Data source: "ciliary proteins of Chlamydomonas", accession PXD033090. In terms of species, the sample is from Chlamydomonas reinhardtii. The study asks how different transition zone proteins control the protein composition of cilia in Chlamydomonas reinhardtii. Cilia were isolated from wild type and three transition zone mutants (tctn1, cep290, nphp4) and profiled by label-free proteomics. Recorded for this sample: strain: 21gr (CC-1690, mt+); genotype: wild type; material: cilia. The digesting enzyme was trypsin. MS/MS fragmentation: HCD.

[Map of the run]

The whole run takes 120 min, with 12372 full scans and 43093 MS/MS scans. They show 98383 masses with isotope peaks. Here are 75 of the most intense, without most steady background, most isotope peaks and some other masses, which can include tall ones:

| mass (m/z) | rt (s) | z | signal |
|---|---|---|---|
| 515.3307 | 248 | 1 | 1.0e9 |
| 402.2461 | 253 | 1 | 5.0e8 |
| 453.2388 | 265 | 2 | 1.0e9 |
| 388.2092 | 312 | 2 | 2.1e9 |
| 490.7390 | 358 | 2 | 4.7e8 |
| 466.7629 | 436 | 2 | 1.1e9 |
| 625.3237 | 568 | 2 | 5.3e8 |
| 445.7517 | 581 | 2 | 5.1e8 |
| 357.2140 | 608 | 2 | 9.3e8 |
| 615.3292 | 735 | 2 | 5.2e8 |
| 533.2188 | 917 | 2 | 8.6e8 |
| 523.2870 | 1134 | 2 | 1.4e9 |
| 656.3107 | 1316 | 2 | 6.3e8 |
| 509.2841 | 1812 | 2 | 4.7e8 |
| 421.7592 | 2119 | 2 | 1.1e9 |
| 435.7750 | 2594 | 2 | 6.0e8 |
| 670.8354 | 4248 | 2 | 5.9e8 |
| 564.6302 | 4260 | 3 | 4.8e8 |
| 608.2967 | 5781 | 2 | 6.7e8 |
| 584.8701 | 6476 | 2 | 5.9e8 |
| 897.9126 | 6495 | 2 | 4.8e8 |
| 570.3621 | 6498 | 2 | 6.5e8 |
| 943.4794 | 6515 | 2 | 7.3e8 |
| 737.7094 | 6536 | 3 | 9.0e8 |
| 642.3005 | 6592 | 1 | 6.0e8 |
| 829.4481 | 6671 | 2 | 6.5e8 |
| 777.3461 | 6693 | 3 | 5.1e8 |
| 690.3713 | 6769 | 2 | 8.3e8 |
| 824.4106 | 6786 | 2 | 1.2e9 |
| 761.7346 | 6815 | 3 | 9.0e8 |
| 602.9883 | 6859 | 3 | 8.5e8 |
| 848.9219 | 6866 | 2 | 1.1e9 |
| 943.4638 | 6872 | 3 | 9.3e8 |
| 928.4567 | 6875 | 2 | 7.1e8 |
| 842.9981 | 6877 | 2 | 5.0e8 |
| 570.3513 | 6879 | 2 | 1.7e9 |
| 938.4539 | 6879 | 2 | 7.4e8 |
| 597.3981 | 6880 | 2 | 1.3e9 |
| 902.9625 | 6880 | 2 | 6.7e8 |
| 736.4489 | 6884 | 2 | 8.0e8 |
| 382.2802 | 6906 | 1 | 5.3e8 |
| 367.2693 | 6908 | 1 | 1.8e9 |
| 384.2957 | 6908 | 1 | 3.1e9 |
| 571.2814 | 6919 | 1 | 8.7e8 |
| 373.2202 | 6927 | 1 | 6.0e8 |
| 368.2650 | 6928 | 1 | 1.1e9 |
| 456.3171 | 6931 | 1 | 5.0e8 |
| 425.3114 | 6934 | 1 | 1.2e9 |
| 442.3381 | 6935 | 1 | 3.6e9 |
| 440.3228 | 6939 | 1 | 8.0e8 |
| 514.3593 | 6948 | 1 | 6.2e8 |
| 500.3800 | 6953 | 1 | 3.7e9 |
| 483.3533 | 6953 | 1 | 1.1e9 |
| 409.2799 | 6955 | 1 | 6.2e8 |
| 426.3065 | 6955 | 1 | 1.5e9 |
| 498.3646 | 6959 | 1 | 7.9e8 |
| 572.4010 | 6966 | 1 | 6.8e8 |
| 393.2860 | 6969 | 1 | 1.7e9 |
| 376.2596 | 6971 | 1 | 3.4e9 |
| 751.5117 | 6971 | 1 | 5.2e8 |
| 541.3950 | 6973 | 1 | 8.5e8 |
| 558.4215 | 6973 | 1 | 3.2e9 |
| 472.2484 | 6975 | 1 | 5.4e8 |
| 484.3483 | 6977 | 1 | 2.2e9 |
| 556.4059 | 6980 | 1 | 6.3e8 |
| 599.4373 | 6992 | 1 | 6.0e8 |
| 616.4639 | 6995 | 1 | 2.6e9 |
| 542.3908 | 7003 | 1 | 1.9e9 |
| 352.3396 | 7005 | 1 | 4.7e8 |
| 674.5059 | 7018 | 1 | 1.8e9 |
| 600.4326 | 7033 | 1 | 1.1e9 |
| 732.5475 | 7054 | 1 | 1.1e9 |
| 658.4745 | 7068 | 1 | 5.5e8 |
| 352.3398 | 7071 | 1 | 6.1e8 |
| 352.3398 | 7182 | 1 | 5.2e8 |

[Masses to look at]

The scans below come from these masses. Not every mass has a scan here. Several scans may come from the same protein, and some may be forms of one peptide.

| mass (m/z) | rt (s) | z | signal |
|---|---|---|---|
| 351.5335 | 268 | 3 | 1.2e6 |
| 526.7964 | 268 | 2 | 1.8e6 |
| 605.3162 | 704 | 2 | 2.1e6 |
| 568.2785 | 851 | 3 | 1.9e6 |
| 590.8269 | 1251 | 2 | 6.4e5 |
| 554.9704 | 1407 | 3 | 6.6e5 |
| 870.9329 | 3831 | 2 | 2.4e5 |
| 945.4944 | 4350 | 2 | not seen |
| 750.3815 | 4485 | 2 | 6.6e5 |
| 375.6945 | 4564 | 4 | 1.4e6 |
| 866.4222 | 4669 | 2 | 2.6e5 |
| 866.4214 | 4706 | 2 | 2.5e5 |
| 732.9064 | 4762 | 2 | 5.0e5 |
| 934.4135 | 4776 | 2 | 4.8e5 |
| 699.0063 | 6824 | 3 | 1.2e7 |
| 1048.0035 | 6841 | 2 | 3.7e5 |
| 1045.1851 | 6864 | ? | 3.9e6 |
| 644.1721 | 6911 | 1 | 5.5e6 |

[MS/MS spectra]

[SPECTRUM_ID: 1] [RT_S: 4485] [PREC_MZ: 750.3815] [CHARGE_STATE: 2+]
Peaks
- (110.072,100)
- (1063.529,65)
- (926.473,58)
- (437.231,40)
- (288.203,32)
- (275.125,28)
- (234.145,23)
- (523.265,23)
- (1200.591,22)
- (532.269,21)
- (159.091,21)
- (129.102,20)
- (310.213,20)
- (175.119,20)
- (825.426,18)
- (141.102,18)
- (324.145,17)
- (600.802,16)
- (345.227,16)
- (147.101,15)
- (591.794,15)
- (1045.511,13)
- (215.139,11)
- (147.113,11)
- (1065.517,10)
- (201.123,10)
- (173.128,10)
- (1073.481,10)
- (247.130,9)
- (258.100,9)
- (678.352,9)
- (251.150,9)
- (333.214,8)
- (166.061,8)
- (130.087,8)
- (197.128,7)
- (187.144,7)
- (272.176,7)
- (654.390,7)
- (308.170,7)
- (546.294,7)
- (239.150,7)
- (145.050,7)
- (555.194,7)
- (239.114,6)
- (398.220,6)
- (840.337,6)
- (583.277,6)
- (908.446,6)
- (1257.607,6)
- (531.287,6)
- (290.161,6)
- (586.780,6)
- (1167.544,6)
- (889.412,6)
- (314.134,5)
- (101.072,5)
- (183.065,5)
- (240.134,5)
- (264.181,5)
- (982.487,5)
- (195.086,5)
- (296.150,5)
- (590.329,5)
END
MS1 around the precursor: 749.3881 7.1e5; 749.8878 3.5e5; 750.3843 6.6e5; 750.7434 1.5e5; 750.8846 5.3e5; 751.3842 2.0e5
Call: IWHHTFFNELR (very high)
Peak identities: y1 at 175.119 | y2 at 288.203 | y4 at 531.287 | y5 at 678.352 | y6 at 825.426 | y7 at 926.473 | y8 at 1063.529 | y8²⁺ at 532.269 | y9 at 1200.591 | y9²⁺ at 600.802 | b3 at 437.231 | y8-H2O²⁺ at 523.265 | y9-H2O²⁺ at 591.794 | a2 at 272.176 | internal HT at 239.114 | internal HH-CO at 247.130 | internal HH at 275.125 | internal WH-CO at 296.150 | internal WH at 324.145 | H immonium at 110.072 | W immonium at 159.091

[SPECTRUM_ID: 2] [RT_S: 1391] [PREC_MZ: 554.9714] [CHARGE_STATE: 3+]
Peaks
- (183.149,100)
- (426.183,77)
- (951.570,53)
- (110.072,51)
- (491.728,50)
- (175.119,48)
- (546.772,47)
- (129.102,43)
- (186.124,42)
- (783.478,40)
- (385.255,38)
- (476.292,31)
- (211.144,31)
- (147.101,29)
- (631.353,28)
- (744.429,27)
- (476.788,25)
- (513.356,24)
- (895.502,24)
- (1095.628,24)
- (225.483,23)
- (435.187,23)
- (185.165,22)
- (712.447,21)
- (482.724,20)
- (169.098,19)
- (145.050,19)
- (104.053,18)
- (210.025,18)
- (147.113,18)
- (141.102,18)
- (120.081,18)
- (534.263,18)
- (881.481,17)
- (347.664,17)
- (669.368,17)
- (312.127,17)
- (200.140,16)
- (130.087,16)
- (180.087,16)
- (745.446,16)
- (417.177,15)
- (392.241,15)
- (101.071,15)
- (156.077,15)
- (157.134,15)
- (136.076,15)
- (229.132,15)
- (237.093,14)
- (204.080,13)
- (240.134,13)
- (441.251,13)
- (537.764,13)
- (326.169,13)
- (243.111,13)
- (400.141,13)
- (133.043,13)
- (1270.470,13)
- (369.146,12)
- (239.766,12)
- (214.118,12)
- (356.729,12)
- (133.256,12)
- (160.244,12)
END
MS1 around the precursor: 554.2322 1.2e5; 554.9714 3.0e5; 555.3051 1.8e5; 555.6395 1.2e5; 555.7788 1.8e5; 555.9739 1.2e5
Call: PLDGGGAGSPAAAQKPLR (very high)
Peak identities: y1 at 175.119 | y3 at 385.255 | y4 at 513.356 | y6 at 712.447 | y6²⁺ at 356.729 | y7 at 783.478 | y7²⁺ at 392.241 | y9 at 951.570 | y9²⁺ at 476.292 | y11 at 1095.628 | y15²⁺ at 669.368 | b2 at 211.144 | b3 at 326.169 | a2 at 183.149 | internal AAA at 214.118 | internal PAA at 240.134 | internal GGGA at 243.111 | Q immonium at 101.071

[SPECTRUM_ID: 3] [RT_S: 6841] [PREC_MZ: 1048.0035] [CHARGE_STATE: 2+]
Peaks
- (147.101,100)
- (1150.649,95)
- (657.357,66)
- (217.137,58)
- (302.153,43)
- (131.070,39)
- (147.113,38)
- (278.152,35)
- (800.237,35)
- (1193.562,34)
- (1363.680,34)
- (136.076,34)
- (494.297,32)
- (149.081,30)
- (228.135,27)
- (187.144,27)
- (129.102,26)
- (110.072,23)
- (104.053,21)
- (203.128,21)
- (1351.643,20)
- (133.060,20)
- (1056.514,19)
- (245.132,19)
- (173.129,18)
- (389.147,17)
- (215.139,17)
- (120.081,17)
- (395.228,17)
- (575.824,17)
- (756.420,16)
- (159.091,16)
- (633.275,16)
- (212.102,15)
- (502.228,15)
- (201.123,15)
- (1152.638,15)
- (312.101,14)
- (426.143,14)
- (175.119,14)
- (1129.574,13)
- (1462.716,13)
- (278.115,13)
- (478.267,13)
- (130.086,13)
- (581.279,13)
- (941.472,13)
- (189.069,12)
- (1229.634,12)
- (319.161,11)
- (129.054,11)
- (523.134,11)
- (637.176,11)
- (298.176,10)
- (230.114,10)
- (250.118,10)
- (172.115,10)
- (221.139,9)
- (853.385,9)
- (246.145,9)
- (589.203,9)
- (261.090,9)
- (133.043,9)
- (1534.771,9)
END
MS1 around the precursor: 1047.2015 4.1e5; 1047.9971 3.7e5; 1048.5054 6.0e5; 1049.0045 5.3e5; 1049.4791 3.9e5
Call: MIGMEAVGIHDTTFNSIMK (very high)
Peak identities: y1 at 147.113 | y2 at 278.152 | y4 at 478.267 | y8 at 941.472 | y9 at 1056.514 | y10 at 1193.562 | y12 at 1363.680 | y13 at 1462.716 | b2 at 245.132 | b3 at 302.153 | b6 at 633.275 | y1-H2O at 129.102 | y1-NH3 at 130.086 | a2 at 217.137 | internal AVG at 228.135 | internal GMEA at 389.147 | M immonium at 104.053 | H immonium at 110.072 | F immonium at 120.081

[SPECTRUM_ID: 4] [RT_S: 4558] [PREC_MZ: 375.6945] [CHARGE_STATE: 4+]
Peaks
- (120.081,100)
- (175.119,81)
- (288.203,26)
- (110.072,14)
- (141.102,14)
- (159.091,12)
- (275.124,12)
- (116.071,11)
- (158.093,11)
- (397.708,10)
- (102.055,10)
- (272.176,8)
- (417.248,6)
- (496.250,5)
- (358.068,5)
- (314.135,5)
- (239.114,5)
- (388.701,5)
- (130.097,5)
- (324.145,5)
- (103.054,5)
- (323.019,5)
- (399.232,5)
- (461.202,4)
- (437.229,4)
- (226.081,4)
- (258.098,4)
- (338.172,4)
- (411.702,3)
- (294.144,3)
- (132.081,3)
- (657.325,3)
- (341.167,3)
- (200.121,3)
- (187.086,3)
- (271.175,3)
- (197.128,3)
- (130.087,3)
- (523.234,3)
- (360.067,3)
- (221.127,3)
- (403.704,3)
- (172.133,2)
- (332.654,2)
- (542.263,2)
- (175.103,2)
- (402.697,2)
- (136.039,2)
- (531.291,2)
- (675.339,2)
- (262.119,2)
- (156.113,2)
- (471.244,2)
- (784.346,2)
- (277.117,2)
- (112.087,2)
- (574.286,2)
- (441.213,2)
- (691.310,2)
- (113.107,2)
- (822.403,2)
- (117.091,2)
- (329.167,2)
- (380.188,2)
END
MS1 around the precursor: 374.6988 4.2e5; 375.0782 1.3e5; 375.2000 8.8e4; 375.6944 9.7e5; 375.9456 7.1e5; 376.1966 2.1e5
Same neutral mass as scan 1, at another charge. Recurring here: scan 1's b3, y1, y2 and y4.
Call: IWHHTFFNELR (very high)
Peak identities: y1 at 175.119 | y2 at 288.203 | y3 at 417.248 | y4 at 531.291 | b3 at 437.229 | b4 at 574.286 | b5 at 675.339 | b5²⁺ at 338.172 | b6 at 822.403 | b6²⁺ at 411.702 | b8²⁺ at 542.263 | y1-NH3 at 158.093 | y2-NH3 at 271.175 | y3-H2O at 399.232 | y3-H2O²⁺ at 200.121 | b5-H2O at 657.325 | b5-H2O²⁺ at 329.167 | b6-H2O²⁺ at 402.697 | a2 at 272.176 | internal HT at 239.114 | internal FN at 262.119 | internal HH at 275.124 | internal WH at 324.145 | internal WHH at 461.202 | E immonium at 102.055 | H immonium at 110.072 | R-NH3 immonium at 112.087 | F immonium at 120.081 | W immonium at 159.091

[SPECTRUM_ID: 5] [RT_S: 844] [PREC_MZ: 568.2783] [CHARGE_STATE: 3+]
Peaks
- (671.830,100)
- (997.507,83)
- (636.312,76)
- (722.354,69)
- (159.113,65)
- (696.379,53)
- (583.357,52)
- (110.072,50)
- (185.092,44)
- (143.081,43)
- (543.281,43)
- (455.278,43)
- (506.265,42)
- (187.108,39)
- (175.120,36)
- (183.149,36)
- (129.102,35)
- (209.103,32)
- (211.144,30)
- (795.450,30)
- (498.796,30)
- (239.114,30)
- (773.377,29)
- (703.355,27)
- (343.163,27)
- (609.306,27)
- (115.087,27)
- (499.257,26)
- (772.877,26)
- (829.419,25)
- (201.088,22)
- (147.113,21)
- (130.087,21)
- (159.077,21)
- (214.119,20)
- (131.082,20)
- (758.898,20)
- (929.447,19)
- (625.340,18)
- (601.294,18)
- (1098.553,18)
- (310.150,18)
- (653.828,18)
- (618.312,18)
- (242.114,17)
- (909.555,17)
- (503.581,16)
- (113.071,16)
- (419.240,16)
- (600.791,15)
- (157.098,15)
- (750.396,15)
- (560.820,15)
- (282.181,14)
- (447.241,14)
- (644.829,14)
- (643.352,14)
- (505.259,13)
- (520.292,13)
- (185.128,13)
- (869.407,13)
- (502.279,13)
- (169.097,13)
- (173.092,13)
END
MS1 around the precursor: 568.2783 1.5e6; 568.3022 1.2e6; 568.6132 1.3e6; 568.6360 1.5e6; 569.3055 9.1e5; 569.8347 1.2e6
Call: ASTTAADRPEPTAGMAR (very high)
Peak identities: y1 at 175.120 | y5 at 505.259 | y7 at 703.355 | y9 at 929.447 | y10²⁺ at 543.281 | y11²⁺ at 600.791 | y12²⁺ at 636.312 | y13²⁺ at 671.830 | y14²⁺ at 722.354 | y15²⁺ at 772.877 | b2 at 159.077 | y4-NH3²⁺ at 209.103 | b3-H2O at 242.114 | b4-H2O at 343.163 | a2 at 131.082 | y11²⁺ isotope at 601.294 | y15²⁺ isotope at 773.377
Another precursor seems to contribute: VSPLAHTPAGEERPNK, charge 3, m/z 568.30; its peaks: y1 at 147.113 | b2 at 187.108 | y5 at 643.352 | y7 at 829.419 | y9 at 997.507 | y10 at 1098.553

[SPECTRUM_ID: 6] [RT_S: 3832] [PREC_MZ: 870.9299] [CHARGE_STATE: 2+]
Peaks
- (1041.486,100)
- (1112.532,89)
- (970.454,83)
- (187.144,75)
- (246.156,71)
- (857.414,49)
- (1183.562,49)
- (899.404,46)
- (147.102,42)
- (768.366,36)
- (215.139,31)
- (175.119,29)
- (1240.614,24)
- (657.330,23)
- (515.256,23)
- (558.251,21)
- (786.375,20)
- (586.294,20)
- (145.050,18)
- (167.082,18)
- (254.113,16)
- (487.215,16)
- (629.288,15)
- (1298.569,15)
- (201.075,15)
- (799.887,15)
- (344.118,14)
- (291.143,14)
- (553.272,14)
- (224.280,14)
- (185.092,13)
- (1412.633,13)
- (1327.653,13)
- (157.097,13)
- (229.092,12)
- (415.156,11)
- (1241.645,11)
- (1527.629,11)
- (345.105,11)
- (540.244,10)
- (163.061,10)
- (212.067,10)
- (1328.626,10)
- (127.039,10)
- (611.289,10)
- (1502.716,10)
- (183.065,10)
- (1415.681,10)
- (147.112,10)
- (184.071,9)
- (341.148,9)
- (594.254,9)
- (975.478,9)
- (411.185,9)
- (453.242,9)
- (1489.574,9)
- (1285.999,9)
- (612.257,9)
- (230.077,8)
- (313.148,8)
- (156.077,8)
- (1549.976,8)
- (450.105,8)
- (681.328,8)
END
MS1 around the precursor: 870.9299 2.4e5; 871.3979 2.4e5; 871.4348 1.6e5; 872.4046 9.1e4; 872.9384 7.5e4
Call: AAPSSSGAAALAEAAGPDAR (very high)
Peak identities: y1 at 175.119 | y2 at 246.156 | y5 at 515.256 | y6 at 586.294 | y7 at 657.330 | y8 at 786.375 | y9 at 857.414 | y14 at 1240.614 | y15 at 1327.653 | y18²⁺ at 799.887 | b7 at 558.251 | b8 at 629.288 | y8-H2O at 768.366 | b7-H2O at 540.244 | internal AGPD at 341.148 | internal PSSSGA at 487.215

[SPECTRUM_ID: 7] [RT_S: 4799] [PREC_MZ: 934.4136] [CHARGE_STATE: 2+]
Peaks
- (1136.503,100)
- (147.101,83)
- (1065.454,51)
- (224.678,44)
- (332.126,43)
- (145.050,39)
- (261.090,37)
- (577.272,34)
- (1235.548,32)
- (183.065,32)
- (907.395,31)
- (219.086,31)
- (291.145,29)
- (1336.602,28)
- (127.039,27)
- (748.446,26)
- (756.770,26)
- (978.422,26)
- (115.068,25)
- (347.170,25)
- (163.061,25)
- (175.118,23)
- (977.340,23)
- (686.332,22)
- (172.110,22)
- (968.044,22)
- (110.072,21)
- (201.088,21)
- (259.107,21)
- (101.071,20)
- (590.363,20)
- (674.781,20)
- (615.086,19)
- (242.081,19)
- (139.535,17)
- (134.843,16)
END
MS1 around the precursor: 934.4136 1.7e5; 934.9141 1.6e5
Call: AEMEATVASAQSDMEAAR (very high)
Peak identities: y1 at 175.118 | y5 at 577.272 | y8 at 907.395 | y9 at 978.422 | y10 at 1065.454 | y11 at 1136.503 | y12 at 1235.548 | y13 at 1336.602 | b2 at 201.088 | b3 at 332.126 | Q immonium at 101.071

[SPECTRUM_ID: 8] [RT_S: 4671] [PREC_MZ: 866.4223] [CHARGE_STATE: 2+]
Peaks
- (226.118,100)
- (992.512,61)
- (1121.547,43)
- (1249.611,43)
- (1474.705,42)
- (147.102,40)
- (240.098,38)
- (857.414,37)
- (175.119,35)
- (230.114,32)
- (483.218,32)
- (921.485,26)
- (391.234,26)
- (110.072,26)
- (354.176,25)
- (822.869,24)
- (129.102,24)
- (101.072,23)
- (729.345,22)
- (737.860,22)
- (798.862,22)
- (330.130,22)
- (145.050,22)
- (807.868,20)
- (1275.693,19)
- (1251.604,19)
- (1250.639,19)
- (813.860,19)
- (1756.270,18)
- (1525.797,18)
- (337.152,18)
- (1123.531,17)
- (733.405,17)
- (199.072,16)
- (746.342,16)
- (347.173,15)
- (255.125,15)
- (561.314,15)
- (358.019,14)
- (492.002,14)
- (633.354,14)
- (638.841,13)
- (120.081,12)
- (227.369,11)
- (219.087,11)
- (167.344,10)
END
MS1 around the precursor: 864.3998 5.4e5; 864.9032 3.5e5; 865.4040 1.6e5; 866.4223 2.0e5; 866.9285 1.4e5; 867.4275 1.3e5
Call: QEPQQEASTTAAAMLR (very high)
Peak identities: y1 at 175.119 | y5 at 561.314 | y7 at 733.405 | y9 at 921.485 | y10 at 992.512 | y11 at 1121.547 | y12 at 1249.611 | y14 at 1474.705 | y14²⁺ at 737.860 | b4 at 483.218 | y14-NH3²⁺ at 729.345 | b2-H2O at 240.098 | b3-H2O at 337.152 | a1 at 101.072 | a2 at 230.114 | precursor-H2O²⁺ at 857.414 | internal PQ at 226.118 | internal PQQ at 354.176

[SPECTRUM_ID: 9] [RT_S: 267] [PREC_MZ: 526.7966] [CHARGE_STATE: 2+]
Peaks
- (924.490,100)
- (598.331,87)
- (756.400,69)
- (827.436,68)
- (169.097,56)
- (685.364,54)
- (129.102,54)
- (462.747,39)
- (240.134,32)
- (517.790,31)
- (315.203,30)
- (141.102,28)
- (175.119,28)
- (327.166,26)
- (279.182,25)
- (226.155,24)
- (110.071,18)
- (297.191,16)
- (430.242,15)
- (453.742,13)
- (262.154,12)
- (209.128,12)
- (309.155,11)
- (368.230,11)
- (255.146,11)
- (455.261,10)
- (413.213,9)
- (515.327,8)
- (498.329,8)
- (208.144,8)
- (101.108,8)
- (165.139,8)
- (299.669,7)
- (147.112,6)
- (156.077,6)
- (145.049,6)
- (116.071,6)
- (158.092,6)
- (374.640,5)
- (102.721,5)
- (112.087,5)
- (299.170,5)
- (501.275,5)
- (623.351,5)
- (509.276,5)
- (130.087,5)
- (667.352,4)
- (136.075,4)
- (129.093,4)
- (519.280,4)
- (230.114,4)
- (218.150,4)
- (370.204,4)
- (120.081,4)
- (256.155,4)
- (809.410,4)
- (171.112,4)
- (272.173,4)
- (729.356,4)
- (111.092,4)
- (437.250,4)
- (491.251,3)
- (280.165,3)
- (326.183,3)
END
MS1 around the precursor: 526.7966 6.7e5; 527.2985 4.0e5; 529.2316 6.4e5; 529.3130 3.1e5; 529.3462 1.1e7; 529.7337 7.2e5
Call: KPAASPAPASR (very high)
Peak identities: y1 at 175.119 | y2 at 262.154 | y4 at 430.242 | y5 at 501.275 | y6 at 598.331 | y6²⁺ at 299.669 | y7 at 685.364 | y8 at 756.400 | y9 at 827.436 | y10 at 924.490 | y10²⁺ at 462.747 | b2 at 226.155 | b3 at 297.191 | b4 at 368.230 | b5 at 455.261 | b7 at 623.351 | y1-NH3 at 158.092 | y4-NH3 at 413.213 | y7-H2O at 667.352 | y10-H2O²⁺ at 453.742 | b2-H2O at 208.144 | b2-NH3 at 209.128 | b3-H2O at 279.182 | b3-NH3 at 280.165 | b5-H2O at 437.250 | a1 at 101.108 | precursor-H2O²⁺ at 517.790 | internal PA-CO at 141.102 | internal PA at 169.097 | internal AAS at 230.114 | internal PAA at 240.134 | internal PAAS at 327.166 | R-NH3 immonium at 112.087

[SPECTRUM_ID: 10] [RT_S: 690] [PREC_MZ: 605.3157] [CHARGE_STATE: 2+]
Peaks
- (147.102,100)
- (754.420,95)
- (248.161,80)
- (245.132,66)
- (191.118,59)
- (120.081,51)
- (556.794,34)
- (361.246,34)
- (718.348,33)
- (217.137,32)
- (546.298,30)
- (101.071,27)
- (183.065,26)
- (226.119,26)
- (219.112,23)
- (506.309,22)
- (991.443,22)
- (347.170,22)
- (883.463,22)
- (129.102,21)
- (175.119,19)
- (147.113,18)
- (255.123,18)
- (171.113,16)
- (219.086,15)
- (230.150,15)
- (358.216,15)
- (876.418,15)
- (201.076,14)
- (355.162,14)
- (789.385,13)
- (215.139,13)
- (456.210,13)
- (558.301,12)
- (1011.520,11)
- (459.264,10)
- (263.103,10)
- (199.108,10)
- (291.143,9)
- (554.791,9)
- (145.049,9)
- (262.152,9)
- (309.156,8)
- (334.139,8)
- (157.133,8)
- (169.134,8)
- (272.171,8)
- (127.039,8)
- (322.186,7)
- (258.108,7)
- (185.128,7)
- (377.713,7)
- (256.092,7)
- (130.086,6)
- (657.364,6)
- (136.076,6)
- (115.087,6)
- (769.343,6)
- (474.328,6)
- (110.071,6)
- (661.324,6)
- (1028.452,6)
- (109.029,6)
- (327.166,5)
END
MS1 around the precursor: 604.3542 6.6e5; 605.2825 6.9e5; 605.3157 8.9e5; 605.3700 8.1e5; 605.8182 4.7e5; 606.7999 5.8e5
Call: TPQEPVSAQPR (very high)
Peak identities: y1 at 175.119 | y2 at 272.171 | y5 at 558.301 | y6 at 657.364 | y7 at 754.420 | y7²⁺ at 377.713 | y8 at 883.463 | y9 at 1011.520 | y10²⁺ at 554.791 | b2 at 199.108 | b3 at 327.166 | b4 at 456.210 | b3-H2O at 309.156 | a2 at 171.113 | Q immonium at 101.071

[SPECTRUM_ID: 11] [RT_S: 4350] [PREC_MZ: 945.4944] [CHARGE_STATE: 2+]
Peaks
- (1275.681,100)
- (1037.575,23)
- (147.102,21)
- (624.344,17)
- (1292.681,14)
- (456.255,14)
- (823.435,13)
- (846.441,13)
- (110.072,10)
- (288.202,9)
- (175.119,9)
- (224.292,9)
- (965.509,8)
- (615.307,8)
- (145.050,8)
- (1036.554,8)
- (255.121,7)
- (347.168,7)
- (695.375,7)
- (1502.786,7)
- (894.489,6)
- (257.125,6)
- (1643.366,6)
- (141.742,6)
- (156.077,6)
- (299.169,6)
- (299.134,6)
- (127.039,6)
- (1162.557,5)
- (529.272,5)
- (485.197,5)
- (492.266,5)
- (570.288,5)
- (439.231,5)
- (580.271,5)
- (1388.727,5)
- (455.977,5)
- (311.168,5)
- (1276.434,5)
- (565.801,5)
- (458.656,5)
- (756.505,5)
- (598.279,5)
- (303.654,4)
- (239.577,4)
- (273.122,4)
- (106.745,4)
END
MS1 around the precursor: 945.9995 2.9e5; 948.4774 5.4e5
Call: AASSANLPAAAAAGAAPAPPSR (high)
Peak identities: y1 at 175.119 | y4 at 456.255 | y6 at 624.344 | y7 at 695.375 | y9 at 823.435 | y10 at 894.489 | y11 at 965.509 | y12 at 1036.554 | y15 at 1275.681 | y17 at 1502.786 | b7 at 615.307 | y4-NH3 at 439.231 | b4-H2O at 299.134 | b6-NH3 at 485.197 | b7-NH3 at 598.279 | internal ANL at 299.169 | internal PAAA at 311.168

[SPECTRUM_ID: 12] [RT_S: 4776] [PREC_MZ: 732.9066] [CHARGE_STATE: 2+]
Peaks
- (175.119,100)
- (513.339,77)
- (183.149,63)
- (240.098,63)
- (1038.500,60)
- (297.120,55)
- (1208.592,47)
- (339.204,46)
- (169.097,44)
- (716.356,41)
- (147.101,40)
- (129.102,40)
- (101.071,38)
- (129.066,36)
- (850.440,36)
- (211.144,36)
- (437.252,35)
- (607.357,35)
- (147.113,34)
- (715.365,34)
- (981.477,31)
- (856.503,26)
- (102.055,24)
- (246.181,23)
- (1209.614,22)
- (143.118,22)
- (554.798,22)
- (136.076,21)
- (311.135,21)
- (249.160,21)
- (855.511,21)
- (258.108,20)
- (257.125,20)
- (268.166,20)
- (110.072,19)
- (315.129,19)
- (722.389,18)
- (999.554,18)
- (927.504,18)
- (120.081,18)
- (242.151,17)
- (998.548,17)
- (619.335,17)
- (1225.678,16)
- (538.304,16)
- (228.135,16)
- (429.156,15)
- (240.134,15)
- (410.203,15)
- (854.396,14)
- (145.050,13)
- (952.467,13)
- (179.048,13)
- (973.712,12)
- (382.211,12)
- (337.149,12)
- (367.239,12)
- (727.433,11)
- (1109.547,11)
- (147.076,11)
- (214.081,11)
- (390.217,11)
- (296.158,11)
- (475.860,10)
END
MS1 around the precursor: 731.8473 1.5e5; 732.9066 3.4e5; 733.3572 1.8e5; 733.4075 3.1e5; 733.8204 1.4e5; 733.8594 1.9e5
Call: PLQQAAEDVPAVVK (very high)
Peak identities: y1 at 147.113 | y2 at 246.181 | y5 at 513.339 | y7 at 727.433 | y9 at 927.504 | y10 at 998.548 | b2 at 211.144 | b3 at 339.204 | b5 at 538.304 | b9 at 952.467 | y1-H2O at 129.102 | y11-H2O²⁺ at 554.798 | y12-NH3²⁺ at 619.335 | a2 at 183.149 | internal VPA at 268.166 | Q immonium at 101.071 | E immonium at 102.055 | y10 isotope at 999.554

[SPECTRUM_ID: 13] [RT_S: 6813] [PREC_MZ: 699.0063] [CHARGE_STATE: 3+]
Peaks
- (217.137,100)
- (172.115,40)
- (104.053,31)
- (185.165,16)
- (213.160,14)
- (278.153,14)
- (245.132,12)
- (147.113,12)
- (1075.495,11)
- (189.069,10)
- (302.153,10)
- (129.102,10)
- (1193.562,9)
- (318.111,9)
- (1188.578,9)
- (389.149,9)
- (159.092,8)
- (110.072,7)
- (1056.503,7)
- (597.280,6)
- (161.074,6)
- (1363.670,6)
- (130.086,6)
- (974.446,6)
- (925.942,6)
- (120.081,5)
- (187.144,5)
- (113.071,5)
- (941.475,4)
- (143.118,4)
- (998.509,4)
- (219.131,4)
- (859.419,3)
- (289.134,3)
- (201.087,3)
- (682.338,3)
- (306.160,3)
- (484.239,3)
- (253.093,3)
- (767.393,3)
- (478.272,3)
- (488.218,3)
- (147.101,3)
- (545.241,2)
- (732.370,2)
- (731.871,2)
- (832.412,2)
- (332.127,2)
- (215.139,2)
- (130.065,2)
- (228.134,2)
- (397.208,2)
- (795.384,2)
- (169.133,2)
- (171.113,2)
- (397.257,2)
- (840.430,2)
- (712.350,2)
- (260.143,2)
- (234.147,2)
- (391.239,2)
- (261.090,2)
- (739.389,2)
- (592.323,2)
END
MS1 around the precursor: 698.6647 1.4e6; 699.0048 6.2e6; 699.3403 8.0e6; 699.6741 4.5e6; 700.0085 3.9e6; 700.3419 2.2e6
Same neutral mass as scan 3, at another charge and at about the same time. Recurring here: scan 3's b3, y1, y2, y4, y8, y9, y10 and y12.
Call: MIGMEAVGIHDTTFNSIMK (very high)
Peak identities: y1 at 147.113 | y2 at 278.153 | y3 at 391.239 | y4 at 478.272 | y7 at 840.430 | y8 at 941.475 | y9 at 1056.503 | y10 at 1193.562 | y10²⁺ at 597.280 | y12 at 1363.670 | y12²⁺ at 682.338 | y13²⁺ at 731.871 | y14²⁺ at 767.393 | y17²⁺ at 925.942 | b2 at 245.132 | b3 at 302.153 | y1-H2O at 129.102 | y1-NH3 at 130.086 | y2-H2O at 260.143 | a2 at 217.137 | internal IG-CO at 143.118 | internal GM-CO at 161.074 | internal IG at 171.113 | internal GM at 189.069 | internal EA at 201.087 | internal AVG at 228.134 | internal HD at 253.093 | internal ME at 261.090 | internal GME at 318.111 | internal MEA at 332.127 | internal GMEA at 389.149 | M immonium at 104.053 | H immonium at 110.072 | F immonium at 120.081 | y13²⁺ isotope at 732.370

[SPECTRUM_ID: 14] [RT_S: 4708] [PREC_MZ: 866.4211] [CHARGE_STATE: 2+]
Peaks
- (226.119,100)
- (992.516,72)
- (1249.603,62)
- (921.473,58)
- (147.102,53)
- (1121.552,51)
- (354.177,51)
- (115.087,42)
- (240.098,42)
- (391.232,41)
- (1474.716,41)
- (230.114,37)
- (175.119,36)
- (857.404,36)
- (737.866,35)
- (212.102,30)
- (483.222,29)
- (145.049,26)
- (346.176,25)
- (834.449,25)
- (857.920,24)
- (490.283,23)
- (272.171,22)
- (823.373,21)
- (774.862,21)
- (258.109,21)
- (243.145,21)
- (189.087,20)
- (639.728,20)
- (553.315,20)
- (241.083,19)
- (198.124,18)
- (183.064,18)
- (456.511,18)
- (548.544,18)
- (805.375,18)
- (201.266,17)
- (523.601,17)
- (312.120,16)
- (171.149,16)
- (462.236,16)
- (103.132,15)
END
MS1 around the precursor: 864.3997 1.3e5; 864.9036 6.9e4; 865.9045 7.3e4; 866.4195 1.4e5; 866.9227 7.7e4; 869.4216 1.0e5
Same precursor as scan 8. The peaks in common include scan 8's b4, y1, y9, y10, y11, y12, y14 and y14²⁺.
Call: QEPQQEASTTAAAMLR (very high)
Peak identities: y1 at 175.119 | y4 at 490.283 | y8 at 834.449 | y9 at 921.473 | y10 at 992.516 | y11 at 1121.552 | y12 at 1249.603 | y14 at 1474.716 | y14²⁺ at 737.866 | b2 at 258.109 | b4 at 483.222 | b2-H2O at 240.098 | b2-NH3 at 241.083 | a2 at 230.114 | precursor-H2O²⁺ at 857.404 | precursor-NH3²⁺ at 857.920 | internal ST at 189.087 | internal PQ-CO at 198.124 | internal PQ at 226.119 | internal PQQ at 354.177

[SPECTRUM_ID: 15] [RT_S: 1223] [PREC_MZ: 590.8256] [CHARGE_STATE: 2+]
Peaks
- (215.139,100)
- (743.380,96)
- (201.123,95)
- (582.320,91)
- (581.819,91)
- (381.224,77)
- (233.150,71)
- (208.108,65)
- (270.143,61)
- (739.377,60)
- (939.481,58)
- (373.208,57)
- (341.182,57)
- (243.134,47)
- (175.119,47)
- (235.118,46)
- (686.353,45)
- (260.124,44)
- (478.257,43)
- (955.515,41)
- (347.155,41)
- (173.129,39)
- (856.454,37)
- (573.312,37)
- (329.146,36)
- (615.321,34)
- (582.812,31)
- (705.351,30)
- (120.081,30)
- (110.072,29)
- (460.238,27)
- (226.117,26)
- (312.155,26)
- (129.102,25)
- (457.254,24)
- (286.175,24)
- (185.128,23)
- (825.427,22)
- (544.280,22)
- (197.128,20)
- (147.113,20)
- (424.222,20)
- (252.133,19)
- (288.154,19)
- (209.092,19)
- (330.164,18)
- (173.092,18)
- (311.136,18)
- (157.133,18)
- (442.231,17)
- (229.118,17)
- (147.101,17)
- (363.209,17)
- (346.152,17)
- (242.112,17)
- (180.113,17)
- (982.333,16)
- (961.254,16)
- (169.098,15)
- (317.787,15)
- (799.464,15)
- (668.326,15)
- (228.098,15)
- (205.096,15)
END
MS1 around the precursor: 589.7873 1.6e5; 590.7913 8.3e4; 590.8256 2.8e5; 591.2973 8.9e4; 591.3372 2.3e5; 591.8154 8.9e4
Call: QPVLGAASPQGR (very high)
Peak identities: y1 at 175.119 | y4 at 457.254 | y5 at 544.280 | y6 at 615.321 | y7 at 686.353 | y8 at 743.380 | y9 at 856.454 | y10 at 955.515 | b2 at 226.117 | b2-H2O at 208.108 | b2-NH3 at 209.092 | b5-NH3 at 478.257 | precursor-H2O²⁺ at 581.819 | precursor-NH3²⁺ at 582.320

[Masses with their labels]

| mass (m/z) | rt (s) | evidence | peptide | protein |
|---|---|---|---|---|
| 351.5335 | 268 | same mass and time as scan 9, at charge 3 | KPAASPAPASR | Uncharacterized protein (A0A2K3CQR7) |
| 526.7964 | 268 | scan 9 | KPAASPAPASR | Uncharacterized protein (A0A2K3CQR7) |
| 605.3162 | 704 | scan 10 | TPQEPVSAQPR | Uncharacterized protein (A0A2K3CQR7) |
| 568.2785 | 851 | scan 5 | ASTTAADRPEPTAGMAR | Uncharacterized protein (A0A2K3CQR7) |
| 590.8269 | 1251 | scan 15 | QPVLGAASPQGR | Uncharacterized protein (A0A2K3CQR7) |
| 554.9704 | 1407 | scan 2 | PLDGGGAGSPAAAQKPLR | Uncharacterized protein (A0A2K3CQR7) |
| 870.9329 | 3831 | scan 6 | AAPSSSGAAALAEAAGPDAR | Uncharacterized protein (A0A2K3CQR7) |
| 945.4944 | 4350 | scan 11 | AASSANLPAAAAAGAAPAPPSR | Uncharacterized protein (A0A2K3CQR7) |
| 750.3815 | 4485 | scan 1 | IWHHTFFNELR | Actin (P53498) |
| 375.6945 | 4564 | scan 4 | IWHHTFFNELR | Actin (P53498) |
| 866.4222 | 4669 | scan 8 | QEPQQEASTTAAAMLR | Uncharacterized protein (A0A2K3CQR7) |
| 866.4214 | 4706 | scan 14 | QEPQQEASTTAAAMLR | Uncharacterized protein (A0A2K3CQR7) |
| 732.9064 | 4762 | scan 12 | PLQQAAEDVPAVVK | Uncharacterized protein (A0A2K3CQR7) |
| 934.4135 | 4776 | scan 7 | AEMEATVASAQSDMEAAR | Uncharacterized protein (A0A2K3CNK3) |
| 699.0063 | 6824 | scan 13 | MIGMEAVGIHDTTFNSIMK | Actin (P53498) |
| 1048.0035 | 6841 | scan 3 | MIGMEAVGIHDTTFNSIMK | Actin (P53498) |
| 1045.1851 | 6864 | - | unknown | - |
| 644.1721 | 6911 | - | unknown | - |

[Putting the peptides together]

- Scans 1, 3, 4 and 13: 2 peptides of Actin (P53498). These scans cover residues 87-97 and 268-286 of its 377 residues.
- Scans 2, 5, 6, 8, 9, 10, 11, 12, 14 and 15: 9 peptides of Uncharacterized protein (CHLRE_17g727550v5, A0A2K3CQR7). These scans cover residues 286-307, 516-535, 553-566, 715-730, 1291-1301, 1326-1342, 1347-1364, 1464-1474 and 1890-1901 of its 1905 residues.